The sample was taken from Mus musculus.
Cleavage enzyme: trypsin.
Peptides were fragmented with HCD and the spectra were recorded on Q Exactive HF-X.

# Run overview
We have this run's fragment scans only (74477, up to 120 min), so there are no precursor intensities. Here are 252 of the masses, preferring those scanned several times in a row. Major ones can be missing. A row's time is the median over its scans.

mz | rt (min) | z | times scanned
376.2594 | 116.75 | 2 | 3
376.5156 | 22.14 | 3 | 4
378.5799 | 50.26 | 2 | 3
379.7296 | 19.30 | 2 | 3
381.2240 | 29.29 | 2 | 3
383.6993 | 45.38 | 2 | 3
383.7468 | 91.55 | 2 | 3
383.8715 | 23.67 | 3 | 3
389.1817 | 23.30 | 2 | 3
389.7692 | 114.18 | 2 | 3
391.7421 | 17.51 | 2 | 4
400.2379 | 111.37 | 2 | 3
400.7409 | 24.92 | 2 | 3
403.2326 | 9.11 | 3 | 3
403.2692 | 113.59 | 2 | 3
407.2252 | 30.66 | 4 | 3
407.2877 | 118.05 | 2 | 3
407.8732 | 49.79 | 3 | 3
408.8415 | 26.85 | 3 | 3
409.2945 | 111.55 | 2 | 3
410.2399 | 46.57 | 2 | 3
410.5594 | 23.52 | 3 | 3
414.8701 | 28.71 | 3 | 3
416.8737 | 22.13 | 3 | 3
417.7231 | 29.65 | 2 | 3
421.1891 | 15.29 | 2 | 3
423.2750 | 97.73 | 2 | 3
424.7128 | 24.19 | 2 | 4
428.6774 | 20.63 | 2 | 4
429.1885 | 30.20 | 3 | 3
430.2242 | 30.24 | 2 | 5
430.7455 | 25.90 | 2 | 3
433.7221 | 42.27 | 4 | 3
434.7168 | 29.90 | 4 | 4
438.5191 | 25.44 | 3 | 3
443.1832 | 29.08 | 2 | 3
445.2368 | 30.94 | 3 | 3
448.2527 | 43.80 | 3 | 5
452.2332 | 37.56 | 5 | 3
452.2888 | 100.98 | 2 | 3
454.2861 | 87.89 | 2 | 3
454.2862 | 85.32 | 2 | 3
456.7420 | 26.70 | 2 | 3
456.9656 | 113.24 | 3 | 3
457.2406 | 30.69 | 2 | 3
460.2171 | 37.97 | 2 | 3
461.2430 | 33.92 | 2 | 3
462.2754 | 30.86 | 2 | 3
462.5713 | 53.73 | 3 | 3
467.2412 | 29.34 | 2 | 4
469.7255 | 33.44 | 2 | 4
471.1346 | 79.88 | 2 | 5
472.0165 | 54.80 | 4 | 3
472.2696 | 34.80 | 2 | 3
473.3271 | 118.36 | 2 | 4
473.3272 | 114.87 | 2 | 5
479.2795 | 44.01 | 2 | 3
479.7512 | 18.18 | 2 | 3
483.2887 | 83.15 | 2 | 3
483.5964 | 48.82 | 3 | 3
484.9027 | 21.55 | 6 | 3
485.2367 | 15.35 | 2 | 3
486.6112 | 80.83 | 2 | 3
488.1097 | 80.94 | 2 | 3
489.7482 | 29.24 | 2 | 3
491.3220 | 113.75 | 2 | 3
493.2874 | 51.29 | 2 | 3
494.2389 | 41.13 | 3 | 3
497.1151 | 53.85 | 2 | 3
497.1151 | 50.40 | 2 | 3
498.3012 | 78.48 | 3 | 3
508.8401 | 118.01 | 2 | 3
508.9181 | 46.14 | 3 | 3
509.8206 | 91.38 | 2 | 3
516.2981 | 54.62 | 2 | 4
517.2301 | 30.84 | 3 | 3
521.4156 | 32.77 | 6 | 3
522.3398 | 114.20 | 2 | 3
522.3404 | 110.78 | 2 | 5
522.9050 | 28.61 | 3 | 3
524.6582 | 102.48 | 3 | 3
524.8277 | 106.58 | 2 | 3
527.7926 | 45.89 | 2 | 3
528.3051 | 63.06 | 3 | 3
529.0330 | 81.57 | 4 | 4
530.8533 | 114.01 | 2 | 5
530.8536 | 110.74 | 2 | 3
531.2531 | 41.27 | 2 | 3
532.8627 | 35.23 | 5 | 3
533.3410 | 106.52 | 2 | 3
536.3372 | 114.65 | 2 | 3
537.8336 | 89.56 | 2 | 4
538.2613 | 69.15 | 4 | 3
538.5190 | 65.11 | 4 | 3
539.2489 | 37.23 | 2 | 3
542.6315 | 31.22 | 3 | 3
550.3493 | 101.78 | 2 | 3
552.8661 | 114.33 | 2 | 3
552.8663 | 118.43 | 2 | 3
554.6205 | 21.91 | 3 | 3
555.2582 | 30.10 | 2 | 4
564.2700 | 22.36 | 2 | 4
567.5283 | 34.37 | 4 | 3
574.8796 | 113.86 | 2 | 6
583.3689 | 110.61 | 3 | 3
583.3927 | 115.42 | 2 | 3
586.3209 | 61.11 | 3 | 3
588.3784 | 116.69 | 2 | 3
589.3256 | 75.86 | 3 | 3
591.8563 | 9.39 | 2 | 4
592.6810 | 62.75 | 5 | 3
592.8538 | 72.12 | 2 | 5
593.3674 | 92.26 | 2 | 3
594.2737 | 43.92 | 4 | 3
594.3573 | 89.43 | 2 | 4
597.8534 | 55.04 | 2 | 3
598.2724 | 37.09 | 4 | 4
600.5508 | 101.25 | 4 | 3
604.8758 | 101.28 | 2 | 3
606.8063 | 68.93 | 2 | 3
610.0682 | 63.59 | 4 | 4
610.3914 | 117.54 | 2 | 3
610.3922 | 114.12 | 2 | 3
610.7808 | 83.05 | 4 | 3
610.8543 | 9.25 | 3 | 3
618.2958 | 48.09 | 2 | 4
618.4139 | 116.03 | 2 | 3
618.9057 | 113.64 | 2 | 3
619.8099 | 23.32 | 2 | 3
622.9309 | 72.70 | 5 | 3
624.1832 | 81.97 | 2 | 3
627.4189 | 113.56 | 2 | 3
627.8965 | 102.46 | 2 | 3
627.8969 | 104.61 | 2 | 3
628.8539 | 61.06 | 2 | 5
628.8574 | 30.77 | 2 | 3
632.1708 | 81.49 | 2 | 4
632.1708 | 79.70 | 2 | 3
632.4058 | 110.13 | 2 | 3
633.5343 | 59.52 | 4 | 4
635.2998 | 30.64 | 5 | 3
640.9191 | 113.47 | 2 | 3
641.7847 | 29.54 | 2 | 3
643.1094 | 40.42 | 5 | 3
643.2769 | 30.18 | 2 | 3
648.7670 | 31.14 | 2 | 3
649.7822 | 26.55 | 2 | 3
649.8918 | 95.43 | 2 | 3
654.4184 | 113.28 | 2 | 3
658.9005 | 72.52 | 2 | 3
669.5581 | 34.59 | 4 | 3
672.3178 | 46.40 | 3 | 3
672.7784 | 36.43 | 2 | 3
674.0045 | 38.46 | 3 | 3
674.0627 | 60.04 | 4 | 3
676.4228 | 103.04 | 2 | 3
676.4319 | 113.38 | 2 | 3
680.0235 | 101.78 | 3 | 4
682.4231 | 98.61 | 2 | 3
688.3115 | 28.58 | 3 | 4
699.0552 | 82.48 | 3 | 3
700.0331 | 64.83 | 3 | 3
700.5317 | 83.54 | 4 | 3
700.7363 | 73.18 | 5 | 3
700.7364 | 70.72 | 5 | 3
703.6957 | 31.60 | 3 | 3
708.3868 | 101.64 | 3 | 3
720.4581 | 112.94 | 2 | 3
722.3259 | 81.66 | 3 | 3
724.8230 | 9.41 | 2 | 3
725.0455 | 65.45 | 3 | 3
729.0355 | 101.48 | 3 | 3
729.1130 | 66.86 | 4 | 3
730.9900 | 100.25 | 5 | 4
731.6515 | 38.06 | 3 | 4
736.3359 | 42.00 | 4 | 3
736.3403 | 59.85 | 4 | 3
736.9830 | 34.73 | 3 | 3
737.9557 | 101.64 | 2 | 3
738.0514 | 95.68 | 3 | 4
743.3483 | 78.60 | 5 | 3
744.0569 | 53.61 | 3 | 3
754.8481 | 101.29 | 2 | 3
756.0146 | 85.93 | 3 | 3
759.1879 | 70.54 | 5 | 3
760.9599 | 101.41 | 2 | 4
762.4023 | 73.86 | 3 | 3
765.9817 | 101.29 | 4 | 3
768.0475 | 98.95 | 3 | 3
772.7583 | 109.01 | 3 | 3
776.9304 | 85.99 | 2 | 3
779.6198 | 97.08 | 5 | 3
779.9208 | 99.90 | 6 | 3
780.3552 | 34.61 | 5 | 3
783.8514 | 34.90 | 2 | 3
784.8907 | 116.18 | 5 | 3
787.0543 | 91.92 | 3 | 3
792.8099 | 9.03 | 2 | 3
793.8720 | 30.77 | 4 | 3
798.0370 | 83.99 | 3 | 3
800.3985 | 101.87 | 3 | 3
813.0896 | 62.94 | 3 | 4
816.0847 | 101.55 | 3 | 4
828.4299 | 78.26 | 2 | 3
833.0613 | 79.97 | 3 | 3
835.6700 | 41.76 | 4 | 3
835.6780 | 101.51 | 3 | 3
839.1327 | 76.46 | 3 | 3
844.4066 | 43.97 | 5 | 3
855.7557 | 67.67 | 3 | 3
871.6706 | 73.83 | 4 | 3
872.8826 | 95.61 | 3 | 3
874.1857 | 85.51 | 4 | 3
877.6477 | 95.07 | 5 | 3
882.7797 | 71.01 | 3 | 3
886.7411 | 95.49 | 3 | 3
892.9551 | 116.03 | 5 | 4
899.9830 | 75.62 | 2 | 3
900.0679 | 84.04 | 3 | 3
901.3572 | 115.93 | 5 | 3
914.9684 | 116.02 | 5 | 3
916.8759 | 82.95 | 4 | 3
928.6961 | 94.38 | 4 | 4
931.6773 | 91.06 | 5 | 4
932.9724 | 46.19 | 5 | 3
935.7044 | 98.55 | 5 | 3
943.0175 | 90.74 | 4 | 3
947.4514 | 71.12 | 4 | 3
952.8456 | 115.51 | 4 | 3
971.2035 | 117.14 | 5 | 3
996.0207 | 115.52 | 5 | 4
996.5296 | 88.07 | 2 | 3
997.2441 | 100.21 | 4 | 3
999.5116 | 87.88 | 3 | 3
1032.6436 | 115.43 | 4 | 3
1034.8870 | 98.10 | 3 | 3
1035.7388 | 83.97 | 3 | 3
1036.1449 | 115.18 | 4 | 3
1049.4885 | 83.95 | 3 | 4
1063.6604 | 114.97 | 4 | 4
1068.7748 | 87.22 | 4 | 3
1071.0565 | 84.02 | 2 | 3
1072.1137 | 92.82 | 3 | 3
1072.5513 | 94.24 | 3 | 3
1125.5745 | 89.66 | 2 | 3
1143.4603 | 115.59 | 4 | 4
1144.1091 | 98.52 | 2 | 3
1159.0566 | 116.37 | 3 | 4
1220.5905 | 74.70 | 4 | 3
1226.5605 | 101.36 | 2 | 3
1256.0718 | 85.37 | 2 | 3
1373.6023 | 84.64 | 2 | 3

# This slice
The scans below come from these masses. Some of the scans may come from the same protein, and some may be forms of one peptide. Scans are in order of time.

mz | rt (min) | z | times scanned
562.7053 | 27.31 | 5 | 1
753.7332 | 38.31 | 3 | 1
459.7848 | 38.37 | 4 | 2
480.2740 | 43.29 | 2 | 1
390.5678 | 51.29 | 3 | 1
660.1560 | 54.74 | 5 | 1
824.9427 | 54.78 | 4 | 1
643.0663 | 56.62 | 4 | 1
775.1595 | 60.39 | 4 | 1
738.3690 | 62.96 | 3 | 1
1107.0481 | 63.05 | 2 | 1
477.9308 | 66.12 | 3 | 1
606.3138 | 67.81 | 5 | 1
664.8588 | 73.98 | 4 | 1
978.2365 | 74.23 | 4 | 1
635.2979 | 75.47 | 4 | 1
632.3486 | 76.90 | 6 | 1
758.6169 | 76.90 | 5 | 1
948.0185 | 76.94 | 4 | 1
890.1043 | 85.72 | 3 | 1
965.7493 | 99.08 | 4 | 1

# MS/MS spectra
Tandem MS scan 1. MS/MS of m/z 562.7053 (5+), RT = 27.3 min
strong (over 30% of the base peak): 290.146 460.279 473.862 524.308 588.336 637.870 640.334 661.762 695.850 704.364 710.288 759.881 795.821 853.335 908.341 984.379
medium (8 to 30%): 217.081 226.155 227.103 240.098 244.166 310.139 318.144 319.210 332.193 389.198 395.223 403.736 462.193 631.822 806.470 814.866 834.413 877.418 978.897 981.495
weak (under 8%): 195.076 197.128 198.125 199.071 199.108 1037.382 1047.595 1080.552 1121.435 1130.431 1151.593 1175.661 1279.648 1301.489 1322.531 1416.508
Candidate peptides:
* KRPAPQQIQQVQQQAVQNRNHNAK, probability 90%
Fragment matches:
332.193	y3
395.223	b7-NH3²⁺
403.736	b7²⁺
460.279	b8²⁺
524.308	b9²⁺
588.336	b10²⁺
631.822	y11-NH3²⁺
637.870	b11²⁺
640.334	y11²⁺
695.850	y12-NH3²⁺
704.364	y12²⁺
759.881	y13-NH3²⁺
806.470	b7
981.495	y8
1047.595	b9
1080.552	y9
1151.593	y10
1175.661	b10
1279.648	y11

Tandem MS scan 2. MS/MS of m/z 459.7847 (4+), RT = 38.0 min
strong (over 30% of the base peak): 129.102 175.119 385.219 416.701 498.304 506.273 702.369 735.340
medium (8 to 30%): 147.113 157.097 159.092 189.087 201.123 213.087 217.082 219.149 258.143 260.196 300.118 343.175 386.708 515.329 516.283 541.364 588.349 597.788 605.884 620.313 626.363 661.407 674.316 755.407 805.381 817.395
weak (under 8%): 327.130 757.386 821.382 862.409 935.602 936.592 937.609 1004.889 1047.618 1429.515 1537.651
Candidate peptides:
* RLDIQEALKRPIKQK, probability 90%
Fragment matches:
129.102	y1-H2O
147.113	y1
258.143	y2-NH3
385.219	b3
498.304	b4
541.364	y9²⁺
605.884	y10²⁺
626.363	b5
661.407	y11-NH3²⁺
755.407	b6
Apparently also in the isolation window: SPDNPFSR (2+), giving y1 175.119, b3 300.118, y4 506.273, y5 620.313, y6 735.340

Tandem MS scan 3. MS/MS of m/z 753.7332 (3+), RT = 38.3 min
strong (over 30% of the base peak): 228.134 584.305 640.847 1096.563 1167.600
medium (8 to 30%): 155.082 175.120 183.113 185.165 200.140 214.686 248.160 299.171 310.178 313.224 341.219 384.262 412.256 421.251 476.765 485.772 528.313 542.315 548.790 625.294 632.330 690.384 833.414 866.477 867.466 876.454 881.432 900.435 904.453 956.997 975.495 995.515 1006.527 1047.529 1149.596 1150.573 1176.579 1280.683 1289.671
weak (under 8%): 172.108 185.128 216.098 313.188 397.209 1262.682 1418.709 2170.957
Candidate peptides:
* REEVKAKEIESEEQNLVTK, probability 90%
Fragment matches:
248.160	y2
421.251	b7²⁺
476.765	b8-H2O²⁺
485.772	b8²⁺
542.315	b9²⁺
900.435	b15²⁺
956.997	b16²⁺
1006.527	b17²⁺
1047.529	y9
1176.579	y10
1289.671	y11
1418.709	y12
Apparently also in the isolation window: GAVIATELKNNSYK (2+), giving b3 228.134, y2 310.178, b4 341.219, y3 397.209, b5 412.256, y5 625.294, y7 866.477, y8 995.515, y9 1096.563, y10 1167.600

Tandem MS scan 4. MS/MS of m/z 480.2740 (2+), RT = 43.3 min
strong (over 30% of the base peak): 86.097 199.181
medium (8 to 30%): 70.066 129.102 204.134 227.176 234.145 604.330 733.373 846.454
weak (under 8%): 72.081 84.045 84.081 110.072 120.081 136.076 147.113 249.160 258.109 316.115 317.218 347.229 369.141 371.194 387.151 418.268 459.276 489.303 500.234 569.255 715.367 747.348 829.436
Candidate peptides:
* LLEDAALSK, probability 99%
Fragment matches:
84.045	E-H2O immonium
84.081	K-NH3 immonium
86.097	L/I immonium
129.102	y1-H2O
147.113	y1
199.181	a2
227.176	b2
234.145	y2
258.109	internal-DAA
316.115	internal-EDA
347.229	y3
371.194	internal-DAAL
387.151	internal-EDAA
418.268	y4
489.303	y5
604.330	y6
715.367	y7-H2O
733.373	y7
829.436	y8-NH3
846.454	y8

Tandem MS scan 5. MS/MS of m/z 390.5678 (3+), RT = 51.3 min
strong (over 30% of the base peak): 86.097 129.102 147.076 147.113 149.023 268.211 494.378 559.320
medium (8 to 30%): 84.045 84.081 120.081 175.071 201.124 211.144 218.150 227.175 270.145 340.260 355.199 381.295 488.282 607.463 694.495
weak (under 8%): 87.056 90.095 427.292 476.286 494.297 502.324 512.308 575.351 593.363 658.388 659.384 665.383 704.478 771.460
Candidate peptides:
* LSTPLVAVGNAK, probability 99%
Fragment matches:
84.081	K-NH3 immonium
86.097	L/I immonium
87.056	N immonium
129.102	y1-H2O
147.113	y1
201.124	b2
218.150	y2
476.286	y10-H2O²⁺
488.282	y5
494.297	b5-H2O
512.308	b5
559.320	y6
593.363	b6-H2O
658.388	y7

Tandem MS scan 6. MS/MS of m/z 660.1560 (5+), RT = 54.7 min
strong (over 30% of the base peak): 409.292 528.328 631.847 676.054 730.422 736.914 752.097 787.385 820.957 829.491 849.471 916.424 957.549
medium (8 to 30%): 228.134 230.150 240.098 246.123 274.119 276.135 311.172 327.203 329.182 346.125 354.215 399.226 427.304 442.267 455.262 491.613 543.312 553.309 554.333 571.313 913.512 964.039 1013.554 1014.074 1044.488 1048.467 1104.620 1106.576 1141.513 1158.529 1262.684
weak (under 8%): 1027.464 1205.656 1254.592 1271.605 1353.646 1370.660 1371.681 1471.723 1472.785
Candidate peptides:
* AKEIESEEQNLVTKGPAPLGTFQVTTPQRK, probability 99%
Fragment matches:
228.134	internal-NL
230.150	internal-TK
276.135	internal-FQ
311.172	b3-H2O
327.203	internal-NLV
329.182	b3
346.125	internal-ESE
354.215	internal-KGPA
399.226	internal-VTTP
442.267	b4
455.262	internal-QNLV
491.613	y13³⁺
528.328	y4
543.312	a5
571.313	b5
631.847	y11²⁺
676.054	y19³⁺
730.422	y6
736.914	y13²⁺
787.385	b7
820.957	y15²⁺
829.491	y7
849.471	y16²⁺
913.512	y17²⁺
916.424	b8
957.549	y8
964.039	y18²⁺
1027.464	b9-NH3
1044.488	b9
1104.620	y9
1141.513	b10-NH3
1158.529	b10
1205.656	y10
1254.592	b11-NH3
1262.684	y11
1271.605	b11
1353.646	b12-NH3
1471.723	b13

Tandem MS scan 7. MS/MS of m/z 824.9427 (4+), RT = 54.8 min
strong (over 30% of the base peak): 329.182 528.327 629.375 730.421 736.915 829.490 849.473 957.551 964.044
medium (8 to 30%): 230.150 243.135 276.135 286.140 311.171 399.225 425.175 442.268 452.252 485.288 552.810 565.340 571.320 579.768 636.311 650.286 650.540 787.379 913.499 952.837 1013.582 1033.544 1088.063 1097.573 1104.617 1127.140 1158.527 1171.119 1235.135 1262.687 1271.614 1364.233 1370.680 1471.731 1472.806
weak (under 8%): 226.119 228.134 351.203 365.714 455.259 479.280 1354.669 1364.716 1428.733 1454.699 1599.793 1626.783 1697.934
Same neutral mass as scan 6, in a different charge state and at about the same time. Recurring here: that scan's y6, y7, y8, y9, y11, y13²⁺, y16²⁺ and y18²⁺.
Candidate peptides:
* AKEIESEEQNLVTKGPAPLGTFQVTTPQRK, probability 99%
Fragment matches:
226.119	internal-PQ
228.134	internal-NL
230.150	internal-TK
243.135	internal-EI
276.135	internal-FQ
311.171	b3-H2O
329.182	b3
365.714	y6²⁺
399.225	internal-VTTP
442.268	b4
455.259	internal-QNLV
479.280	y8²⁺
528.327	y4
552.810	y9²⁺
579.768	b10²⁺
629.375	y5
636.311	b11²⁺
730.421	y6
736.915	y13²⁺
787.379	b7
829.490	y7
849.473	y16²⁺
957.551	y8
964.044	y18²⁺
1013.582	y19²⁺
1088.063	b21-H2O²⁺
1104.617	y9
1127.140	y21²⁺
1158.527	b10
1262.687	y11
1271.614	b11
1370.680	b12
1454.699	b13-NH3
1471.731	b13
1697.934	y16

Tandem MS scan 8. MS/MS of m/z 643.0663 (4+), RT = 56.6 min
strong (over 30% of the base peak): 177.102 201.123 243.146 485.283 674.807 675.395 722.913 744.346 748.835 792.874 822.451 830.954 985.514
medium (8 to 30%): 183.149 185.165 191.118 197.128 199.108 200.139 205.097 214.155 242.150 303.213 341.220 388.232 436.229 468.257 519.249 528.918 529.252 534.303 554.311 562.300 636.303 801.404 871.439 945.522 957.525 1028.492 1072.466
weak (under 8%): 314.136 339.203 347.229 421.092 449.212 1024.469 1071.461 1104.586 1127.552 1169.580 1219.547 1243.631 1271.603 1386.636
Candidate peptides:
* RYELLFYPTDGSVEMHDVKNR, probability 98%
Fragment matches:
314.136	internal-PTD
449.212	b3
528.918	y14³⁺
529.252	y14³⁺ iso1
534.303	a4
562.300	b4
636.303	y11²⁺
744.346	y13²⁺
792.874	y14²⁺
822.451	b6
985.514	b7
1028.492	y8
1127.552	y9
1271.603	y11
1386.636	y12

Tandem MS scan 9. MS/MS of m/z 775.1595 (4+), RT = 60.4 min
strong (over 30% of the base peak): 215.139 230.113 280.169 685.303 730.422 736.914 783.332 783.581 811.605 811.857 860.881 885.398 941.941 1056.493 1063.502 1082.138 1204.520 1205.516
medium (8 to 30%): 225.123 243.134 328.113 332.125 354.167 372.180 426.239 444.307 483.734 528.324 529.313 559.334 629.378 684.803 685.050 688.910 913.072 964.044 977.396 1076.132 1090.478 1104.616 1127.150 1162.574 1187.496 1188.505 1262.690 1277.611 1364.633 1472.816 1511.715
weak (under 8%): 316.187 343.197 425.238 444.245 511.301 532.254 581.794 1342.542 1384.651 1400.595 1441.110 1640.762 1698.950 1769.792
Against scan 7, this peptide measures about 199.13 Da lighter. The peaks in common include scan 7's y4, y5, y6, y9, y11, y13²⁺, y18²⁺ and y21²⁺. Moved by the same mass: that scan's b4 to 243.134 (b2 here).
Candidate peptides:
* EIESEEQNLVTKGPAPLGTFQVTTPQRK, probability 90%
Fragment matches:
215.139	a2
225.123	b2-H2O
243.134	b2
354.167	b3-H2O
372.180	b3
511.301	y4-NH3
528.324	y4
629.378	y5
730.422	y6
736.914	y13²⁺
964.044	y18²⁺
1104.616	y9
1127.150	y21²⁺
1262.690	y11
1472.816	y13
Apparently also in the isolation window: TITQIEEFSDVNEGEKEVMK (3+), giving b3 316.187, b4 444.245, y10 1162.574, y11 1277.611, y12 1364.633, y13 1511.715, y15 1769.792

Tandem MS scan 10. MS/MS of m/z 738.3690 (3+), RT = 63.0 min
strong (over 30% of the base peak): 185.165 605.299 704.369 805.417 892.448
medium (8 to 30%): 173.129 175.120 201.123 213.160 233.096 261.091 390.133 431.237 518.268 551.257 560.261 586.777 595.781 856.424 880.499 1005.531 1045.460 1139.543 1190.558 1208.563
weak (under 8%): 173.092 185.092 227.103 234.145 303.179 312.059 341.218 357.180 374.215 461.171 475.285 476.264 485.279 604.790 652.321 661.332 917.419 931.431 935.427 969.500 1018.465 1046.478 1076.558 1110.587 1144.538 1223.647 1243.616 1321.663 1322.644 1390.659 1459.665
Candidate peptides:
* SGS[Phospho]PGRVLTTTALSTVSSGAQR, probability 80%
* S[Phospho]GSPGRVLTTTALSTVSSGAQR, probability 20%
Too few site-determining ions to place the modification firmly.
Fragment matches, assuming the first:
173.092	internal-TA
173.129	internal-LS-CO
175.120	y1
185.165	internal-VL-CO
201.123	internal-LS
213.160	internal-VL
303.179	y2
312.059	b3
374.215	y3
431.237	y4
518.268	y5
560.261	b11-H2O²⁺
595.781	b12-H2O²⁺
604.790	b12²⁺
605.299	y6
652.321	b13-H2O²⁺
661.332	b13²⁺
704.369	y7
805.417	y8
892.448	y9
917.419	b9-H2O
935.427	b9
1005.531	y10
1018.465	b10-H2O
1076.558	y11
1110.587	b12-H3PO4
1190.558	b12-H2O
1208.563	b12
1321.663	b13
1390.659	b14-H2O

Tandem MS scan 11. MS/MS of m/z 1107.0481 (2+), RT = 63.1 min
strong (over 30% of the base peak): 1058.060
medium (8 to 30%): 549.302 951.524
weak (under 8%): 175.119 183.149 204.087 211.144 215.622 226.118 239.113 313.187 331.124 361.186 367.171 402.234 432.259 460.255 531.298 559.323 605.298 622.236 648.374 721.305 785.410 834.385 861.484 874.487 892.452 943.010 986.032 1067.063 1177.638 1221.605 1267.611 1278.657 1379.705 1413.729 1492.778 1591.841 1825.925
Candidate peptides:
* SGS[Phospho]PGRVLTTTALSTVSSGAQR, probability 95%
Fragment matches:
175.119	y1
605.298	y6
622.236	b6
721.305	b7
834.385	b8
874.487	y17²⁺
892.452	y9
943.010	y19-NH3²⁺
951.524	y19²⁺
986.032	y20-H3PO4²⁺
1058.060	prec-H3PO4²⁺
1177.638	y12
1278.657	y13
1379.705	y14
1492.778	y15
1591.841	y16

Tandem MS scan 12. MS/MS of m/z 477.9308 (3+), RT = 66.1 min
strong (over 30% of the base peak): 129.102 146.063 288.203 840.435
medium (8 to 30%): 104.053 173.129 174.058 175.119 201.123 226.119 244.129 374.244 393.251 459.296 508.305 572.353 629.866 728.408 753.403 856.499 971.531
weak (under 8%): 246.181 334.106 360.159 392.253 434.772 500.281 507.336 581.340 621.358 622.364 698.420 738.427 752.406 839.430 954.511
Candidate peptides:
* [Acetyl]-MDKFLVRPDLR, probability 99%
Fragment matches:
104.053	M immonium
146.063	a1
174.058	b1
175.119	y1
244.129	internal-DK
288.203	y2
434.772	y7²⁺
500.281	y4
508.305	y8²⁺
572.353	y9²⁺
621.358	y10-NH3²⁺
629.866	y10²⁺
738.427	y6-NH3

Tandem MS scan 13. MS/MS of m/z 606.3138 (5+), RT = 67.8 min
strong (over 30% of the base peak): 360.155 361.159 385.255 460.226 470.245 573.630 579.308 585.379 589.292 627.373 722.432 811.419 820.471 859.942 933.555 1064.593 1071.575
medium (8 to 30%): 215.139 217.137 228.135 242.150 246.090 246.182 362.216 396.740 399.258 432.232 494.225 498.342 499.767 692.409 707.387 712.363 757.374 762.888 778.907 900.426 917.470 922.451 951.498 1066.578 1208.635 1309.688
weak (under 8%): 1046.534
Candidate peptides:
* LQLAHGSLLMMNPPTNTHWYHSLPIR, probability 99%
Fragment matches:
242.150	b2
246.090	internal-MN
385.255	y3
498.342	y4
573.630	y14³⁺
585.379	y5
707.387	b7
712.363	y11²⁺
722.432	y6
762.888	y12²⁺
811.419	y13²⁺
820.471	b8
859.942	b16²⁺
933.555	b9
1064.593	b10
1071.575	y8
1208.635	y9
1309.688	b12

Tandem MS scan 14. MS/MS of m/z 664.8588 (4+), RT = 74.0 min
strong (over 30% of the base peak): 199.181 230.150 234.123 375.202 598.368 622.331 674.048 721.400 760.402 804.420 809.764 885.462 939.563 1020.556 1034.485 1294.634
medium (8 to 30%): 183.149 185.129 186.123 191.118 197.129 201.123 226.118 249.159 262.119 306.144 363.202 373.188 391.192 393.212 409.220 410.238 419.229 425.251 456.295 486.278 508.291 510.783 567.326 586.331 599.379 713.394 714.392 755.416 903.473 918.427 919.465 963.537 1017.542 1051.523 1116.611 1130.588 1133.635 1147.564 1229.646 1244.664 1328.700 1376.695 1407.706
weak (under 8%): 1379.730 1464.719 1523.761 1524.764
Candidate peptides:
* TKYEDLRLEDLFIGNKVNVFSR, probability 99%
Fragment matches:
230.150	b2
375.202	b3-H2O
393.212	b3
409.220	y3
425.251	y7²⁺
508.291	y4
510.783	y9²⁺
567.326	y10²⁺
622.331	y5
674.048	y17³⁺
721.400	y6
755.416	y19³⁺
809.764	y20³⁺
963.537	y8
1020.556	y9
1116.611	y10-NH3
1130.588	b9-H2O
1133.635	y10
1376.695	b11
1523.761	b12
1524.764	b12 iso1

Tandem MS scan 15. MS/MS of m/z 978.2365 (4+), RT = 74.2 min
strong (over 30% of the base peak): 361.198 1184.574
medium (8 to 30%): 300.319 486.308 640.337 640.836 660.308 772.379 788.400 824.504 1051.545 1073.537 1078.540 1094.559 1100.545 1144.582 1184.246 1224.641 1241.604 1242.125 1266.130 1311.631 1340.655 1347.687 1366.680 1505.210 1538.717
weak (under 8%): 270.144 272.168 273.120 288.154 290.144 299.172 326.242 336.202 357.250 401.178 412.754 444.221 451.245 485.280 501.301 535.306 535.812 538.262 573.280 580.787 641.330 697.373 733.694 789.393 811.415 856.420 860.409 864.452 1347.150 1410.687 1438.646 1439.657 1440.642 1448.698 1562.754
Candidate peptides:
* [Acetyl]-MDKFLVRPDLRDLQGGGEEPAPTGGASGDLKSPDWR, probability 90%
Fragment matches:
270.144	internal-APT
273.120	internal-GGAS
299.172	internal-LQG
361.198	y2
451.245	y7²⁺
573.280	y4
580.787	y10²⁺
660.308	y5
733.694	b19³⁺
772.379	y15²⁺
788.400	y6
856.420	y17²⁺
1073.537	y9
1078.540	y31³⁺
1144.582	b9
1311.631	b24²⁺
1366.680	b26-H2O²⁺
1410.687	b27-NH3²⁺
1505.210	b29²⁺

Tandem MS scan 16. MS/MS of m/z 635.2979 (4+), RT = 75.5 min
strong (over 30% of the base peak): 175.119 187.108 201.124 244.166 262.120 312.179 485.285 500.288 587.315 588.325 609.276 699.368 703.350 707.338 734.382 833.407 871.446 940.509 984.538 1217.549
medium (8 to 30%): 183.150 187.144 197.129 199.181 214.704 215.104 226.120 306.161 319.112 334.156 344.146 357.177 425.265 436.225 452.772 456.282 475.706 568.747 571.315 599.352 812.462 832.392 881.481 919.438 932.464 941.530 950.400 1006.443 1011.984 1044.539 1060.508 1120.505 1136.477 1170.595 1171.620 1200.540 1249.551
Candidate peptides: no confident match

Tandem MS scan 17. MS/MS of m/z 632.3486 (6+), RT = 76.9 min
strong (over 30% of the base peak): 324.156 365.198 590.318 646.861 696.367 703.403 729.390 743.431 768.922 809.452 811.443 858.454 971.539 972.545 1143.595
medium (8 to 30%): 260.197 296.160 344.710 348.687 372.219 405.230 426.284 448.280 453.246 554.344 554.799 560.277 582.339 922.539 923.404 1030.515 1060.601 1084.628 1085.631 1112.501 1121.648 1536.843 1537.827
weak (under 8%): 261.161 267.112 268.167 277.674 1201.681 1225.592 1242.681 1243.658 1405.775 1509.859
Candidate peptides:
* FSEIPQRLHALLMPPEPIIINHVISVDPNDQKK, probability 90%
Fragment matches:
324.156	internal-PPE
365.198	y6²⁺
554.799	b9²⁺
590.318	b10²⁺
646.861	b11²⁺
703.403	b12²⁺
729.390	y6
768.922	b13²⁺
858.454	b7
971.539	b8
1030.515	y9
1143.595	y10
1242.681	y11
1536.843	b13
Apparently also in the isolation window: DIKPQNLLLDPDTAVLK (3+), giving y2 260.197, b6 696.367, y7 743.431, b7 809.452, b8 922.539, y10 1084.628

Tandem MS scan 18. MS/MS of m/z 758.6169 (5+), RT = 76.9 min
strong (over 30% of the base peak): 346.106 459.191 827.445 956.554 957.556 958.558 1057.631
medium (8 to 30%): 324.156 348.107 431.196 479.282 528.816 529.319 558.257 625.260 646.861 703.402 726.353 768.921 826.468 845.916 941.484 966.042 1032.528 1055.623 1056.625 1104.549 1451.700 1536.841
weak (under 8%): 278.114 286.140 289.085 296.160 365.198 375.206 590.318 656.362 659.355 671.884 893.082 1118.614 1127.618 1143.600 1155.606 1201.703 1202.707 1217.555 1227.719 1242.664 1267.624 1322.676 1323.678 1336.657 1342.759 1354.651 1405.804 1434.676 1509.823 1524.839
The same neutral mass as scan 17, at another charge and at about the same time. Recurring here: scan 17's b10²⁺, b11²⁺, b12²⁺, b13, b13²⁺, y6²⁺, y10 and y11.
Candidate peptides:
* FSEIPQRLHALLMPPEPIIINHVISVDPNDQKK, probability 60%
Fragment matches:
365.198	y6²⁺
590.318	b10²⁺
646.861	b11²⁺
703.402	b12²⁺
768.921	b13²⁺
1118.614	y20-NH3²⁺
1143.600	y10
1242.664	y11
1405.804	b12
1536.841	b13

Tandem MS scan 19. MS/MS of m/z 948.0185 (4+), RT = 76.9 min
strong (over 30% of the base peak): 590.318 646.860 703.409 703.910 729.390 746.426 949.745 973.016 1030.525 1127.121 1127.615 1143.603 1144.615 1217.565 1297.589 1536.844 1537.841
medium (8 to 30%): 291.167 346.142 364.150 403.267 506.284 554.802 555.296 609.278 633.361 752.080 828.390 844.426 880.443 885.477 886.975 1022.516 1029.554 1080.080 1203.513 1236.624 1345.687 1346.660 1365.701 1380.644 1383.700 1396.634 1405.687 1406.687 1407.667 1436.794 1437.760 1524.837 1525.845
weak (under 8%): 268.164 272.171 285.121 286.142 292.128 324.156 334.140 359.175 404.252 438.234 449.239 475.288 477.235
The same neutral mass as scan 17, in a different charge state and at about the same time. Recurring here: scan 17's b9²⁺, b10²⁺, b11²⁺, b12²⁺, b13, y6, y9 and y10.
Candidate peptides:
* FSEIPQRLHALLMPPEPIIINHVISVDPNDQKK, probability 90%
Fragment matches:
324.156	internal-PPE
346.142	b3-H2O
364.150	b3
403.267	y3
449.239	a4
477.235	b4
554.802	b9²⁺
590.318	b10²⁺
646.860	b11²⁺
703.409	b12²⁺
703.910	b12²⁺ iso1
729.390	y6
844.426	y7
1030.525	y9
1127.121	y20²⁺
1127.615	y20²⁺ iso1
1143.603	y10
1144.615	y10 iso1
1536.844	b13
1537.841	b13 iso1

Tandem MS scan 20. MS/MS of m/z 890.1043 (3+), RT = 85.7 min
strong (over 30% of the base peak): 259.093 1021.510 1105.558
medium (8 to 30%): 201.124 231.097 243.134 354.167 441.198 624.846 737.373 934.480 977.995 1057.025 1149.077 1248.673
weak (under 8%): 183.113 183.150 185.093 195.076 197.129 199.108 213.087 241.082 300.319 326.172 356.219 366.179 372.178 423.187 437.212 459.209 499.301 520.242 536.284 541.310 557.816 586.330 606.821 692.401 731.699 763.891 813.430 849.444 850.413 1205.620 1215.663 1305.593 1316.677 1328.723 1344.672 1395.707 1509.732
Candidate peptides:
* EELSPASSGNAVYDFFIGRELNPR, probability 99%
Fragment matches:
183.113	internal-LS-H2O
185.093	internal-SP
201.124	internal-LS
231.097	a2
241.082	b2-H2O
243.134	internal-EL
259.093	b2
354.167	b3-H2O
372.178	b3
441.198	b4-H2O
459.209	b4
499.301	y4
624.846	y10²⁺
763.891	y12²⁺
813.430	y13²⁺
934.480	y16²⁺
977.995	y17²⁺
1021.510	y18²⁺
1057.025	y19²⁺
1105.558	y20²⁺
1149.077	y21²⁺
1205.620	y22²⁺
1248.673	y10
1305.593	b13

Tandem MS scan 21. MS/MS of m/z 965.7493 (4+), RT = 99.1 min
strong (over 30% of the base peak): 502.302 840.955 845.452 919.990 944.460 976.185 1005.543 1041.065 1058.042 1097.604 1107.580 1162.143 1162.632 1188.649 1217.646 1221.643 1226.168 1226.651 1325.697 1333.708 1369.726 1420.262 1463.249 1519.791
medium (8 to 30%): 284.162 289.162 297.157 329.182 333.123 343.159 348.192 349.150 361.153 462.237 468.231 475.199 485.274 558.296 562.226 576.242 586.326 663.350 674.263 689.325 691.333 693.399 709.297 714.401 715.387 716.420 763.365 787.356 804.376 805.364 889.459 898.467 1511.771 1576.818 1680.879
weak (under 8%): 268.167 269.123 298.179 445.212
Candidate peptides:
* TQMNSFLLSTASQQEIATLDNKIHETIETINQLK, probability 99%
Fragment matches:
329.182	internal-TIN
333.123	internal-MNS
343.159	internal-LDN
348.192	internal-SFL
349.150	internal-NSF
361.153	b3
462.237	internal-NSFL
475.199	b4
485.274	y4-NH3
502.302	y4
562.226	b5
663.350	y11²⁺
709.297	b6
716.420	y6
804.376	b7-H2O
805.364	b7-NH3
840.955	y14²⁺
889.459	y23³⁺
898.467	y15²⁺
1005.543	y17²⁺
1041.065	y18²⁺
1097.604	y19²⁺
1162.143	y20²⁺
1188.649	y10
1217.646	y21-NH3²⁺
1226.168	y21²⁺
1325.697	y11
1333.708	y23²⁺
1463.249	y26²⁺
1519.791	y27²⁺

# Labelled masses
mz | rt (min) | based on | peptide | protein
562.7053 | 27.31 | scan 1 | KRPAPQQIQQVQQQAVQNRNHNAK | Smarcd1
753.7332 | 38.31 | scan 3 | REEVKAKEIESEEQNLVTK | Lbr
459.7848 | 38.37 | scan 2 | RLDIQEALKRPIKQK | Smarcd1
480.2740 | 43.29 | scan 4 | LLEDAALSK | Smarcd1
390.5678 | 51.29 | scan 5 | LSTPLVAVGNAK | Clasp2
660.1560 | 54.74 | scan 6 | AKEIESEEQNLVTKGPAPLGTFQVTTPQRK | Lbr
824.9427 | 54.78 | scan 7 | AKEIESEEQNLVTKGPAPLGTFQVTTPQRK | Lbr
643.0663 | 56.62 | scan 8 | RYELLFYPTDGSVEMHDVKNR | Nme7
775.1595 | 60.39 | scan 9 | EIESEEQNLVTKGPAPLGTFQVTTPQRK | Lbr
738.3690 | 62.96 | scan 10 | SGS[Phospho]PGRVLTTTALSTVSSGAQR (site uncertain) | Clasp2
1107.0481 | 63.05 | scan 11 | SGS[Phospho]PGRVLTTTALSTVSSGAQR | Clasp2
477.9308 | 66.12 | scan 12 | [Acetyl]-MDKFLVRPDLR | Alkbh2
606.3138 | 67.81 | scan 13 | LQLAHGSLLMMNPPTNTHWYHSLPIR | Alkbh2
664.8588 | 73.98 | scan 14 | TKYEDLRLEDLFIGNKVNVFSR | Nme7
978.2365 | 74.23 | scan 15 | [Acetyl]-MDKFLVRPDLRDLQGGGEEPAPTGGASGDLKSPDWR | Alkbh2
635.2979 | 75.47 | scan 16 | unknown | -
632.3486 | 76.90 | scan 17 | FSEIPQRLHALLMPPEPIIINHVISVDPNDQKK | Smarcd1
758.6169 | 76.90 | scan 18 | FSEIPQRLHALLMPPEPIIINHVISVDPNDQKK (uncertain) | Smarcd1, if the peptide is right
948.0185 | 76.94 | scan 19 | FSEIPQRLHALLMPPEPIIINHVISVDPNDQKK | Smarcd1
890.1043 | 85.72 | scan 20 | EELSPASSGNAVYDFFIGRELNPR | Lbr
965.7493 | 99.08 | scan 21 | TQMNSFLLSTASQQEIATLDNKIHETIETINQLK | Smarcd1

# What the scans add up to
- Scans 1, 2, 4, 17, 19 and 21: 5 peptides of SWI/SNF-related matrix-associated actin-dependent regulator of chromatin subfamily D member 1 (Smarcd1, Q61466). These scans cover residues 101-124, 165-179, 215-223, 354-386 and 402-435 of its 515 residues. Scan 18 may belong here too.
- Scans 3, 6, 7, 9 and 20: 4 peptides of Delta(14)-sterol reductase LBR (Lbr, Q3U9G9). These scans cover residues 182-216 and 365-388 of its 626 residues.
- Scans 5, 10 and 11: 2 peptides of CLIP-associating protein 2 (Clasp2, Q8BRT1). These scans cover residues 435-446 and 467-488 of its 1286 residues.
- Scans 8 and 14: 2 peptides of Nucleoside diphosphate kinase homolog 7 (Nme7, Q9QXL8). These scans cover residues 42-62 and 69-90 of its 395 residues.
- Scans 12, 13 and 15: 3 peptides of DNA oxidative demethylase ALKBH2 (Alkbh2, Q6P6J4). These scans cover residues 1-36 and 194-219 of its 239 residues.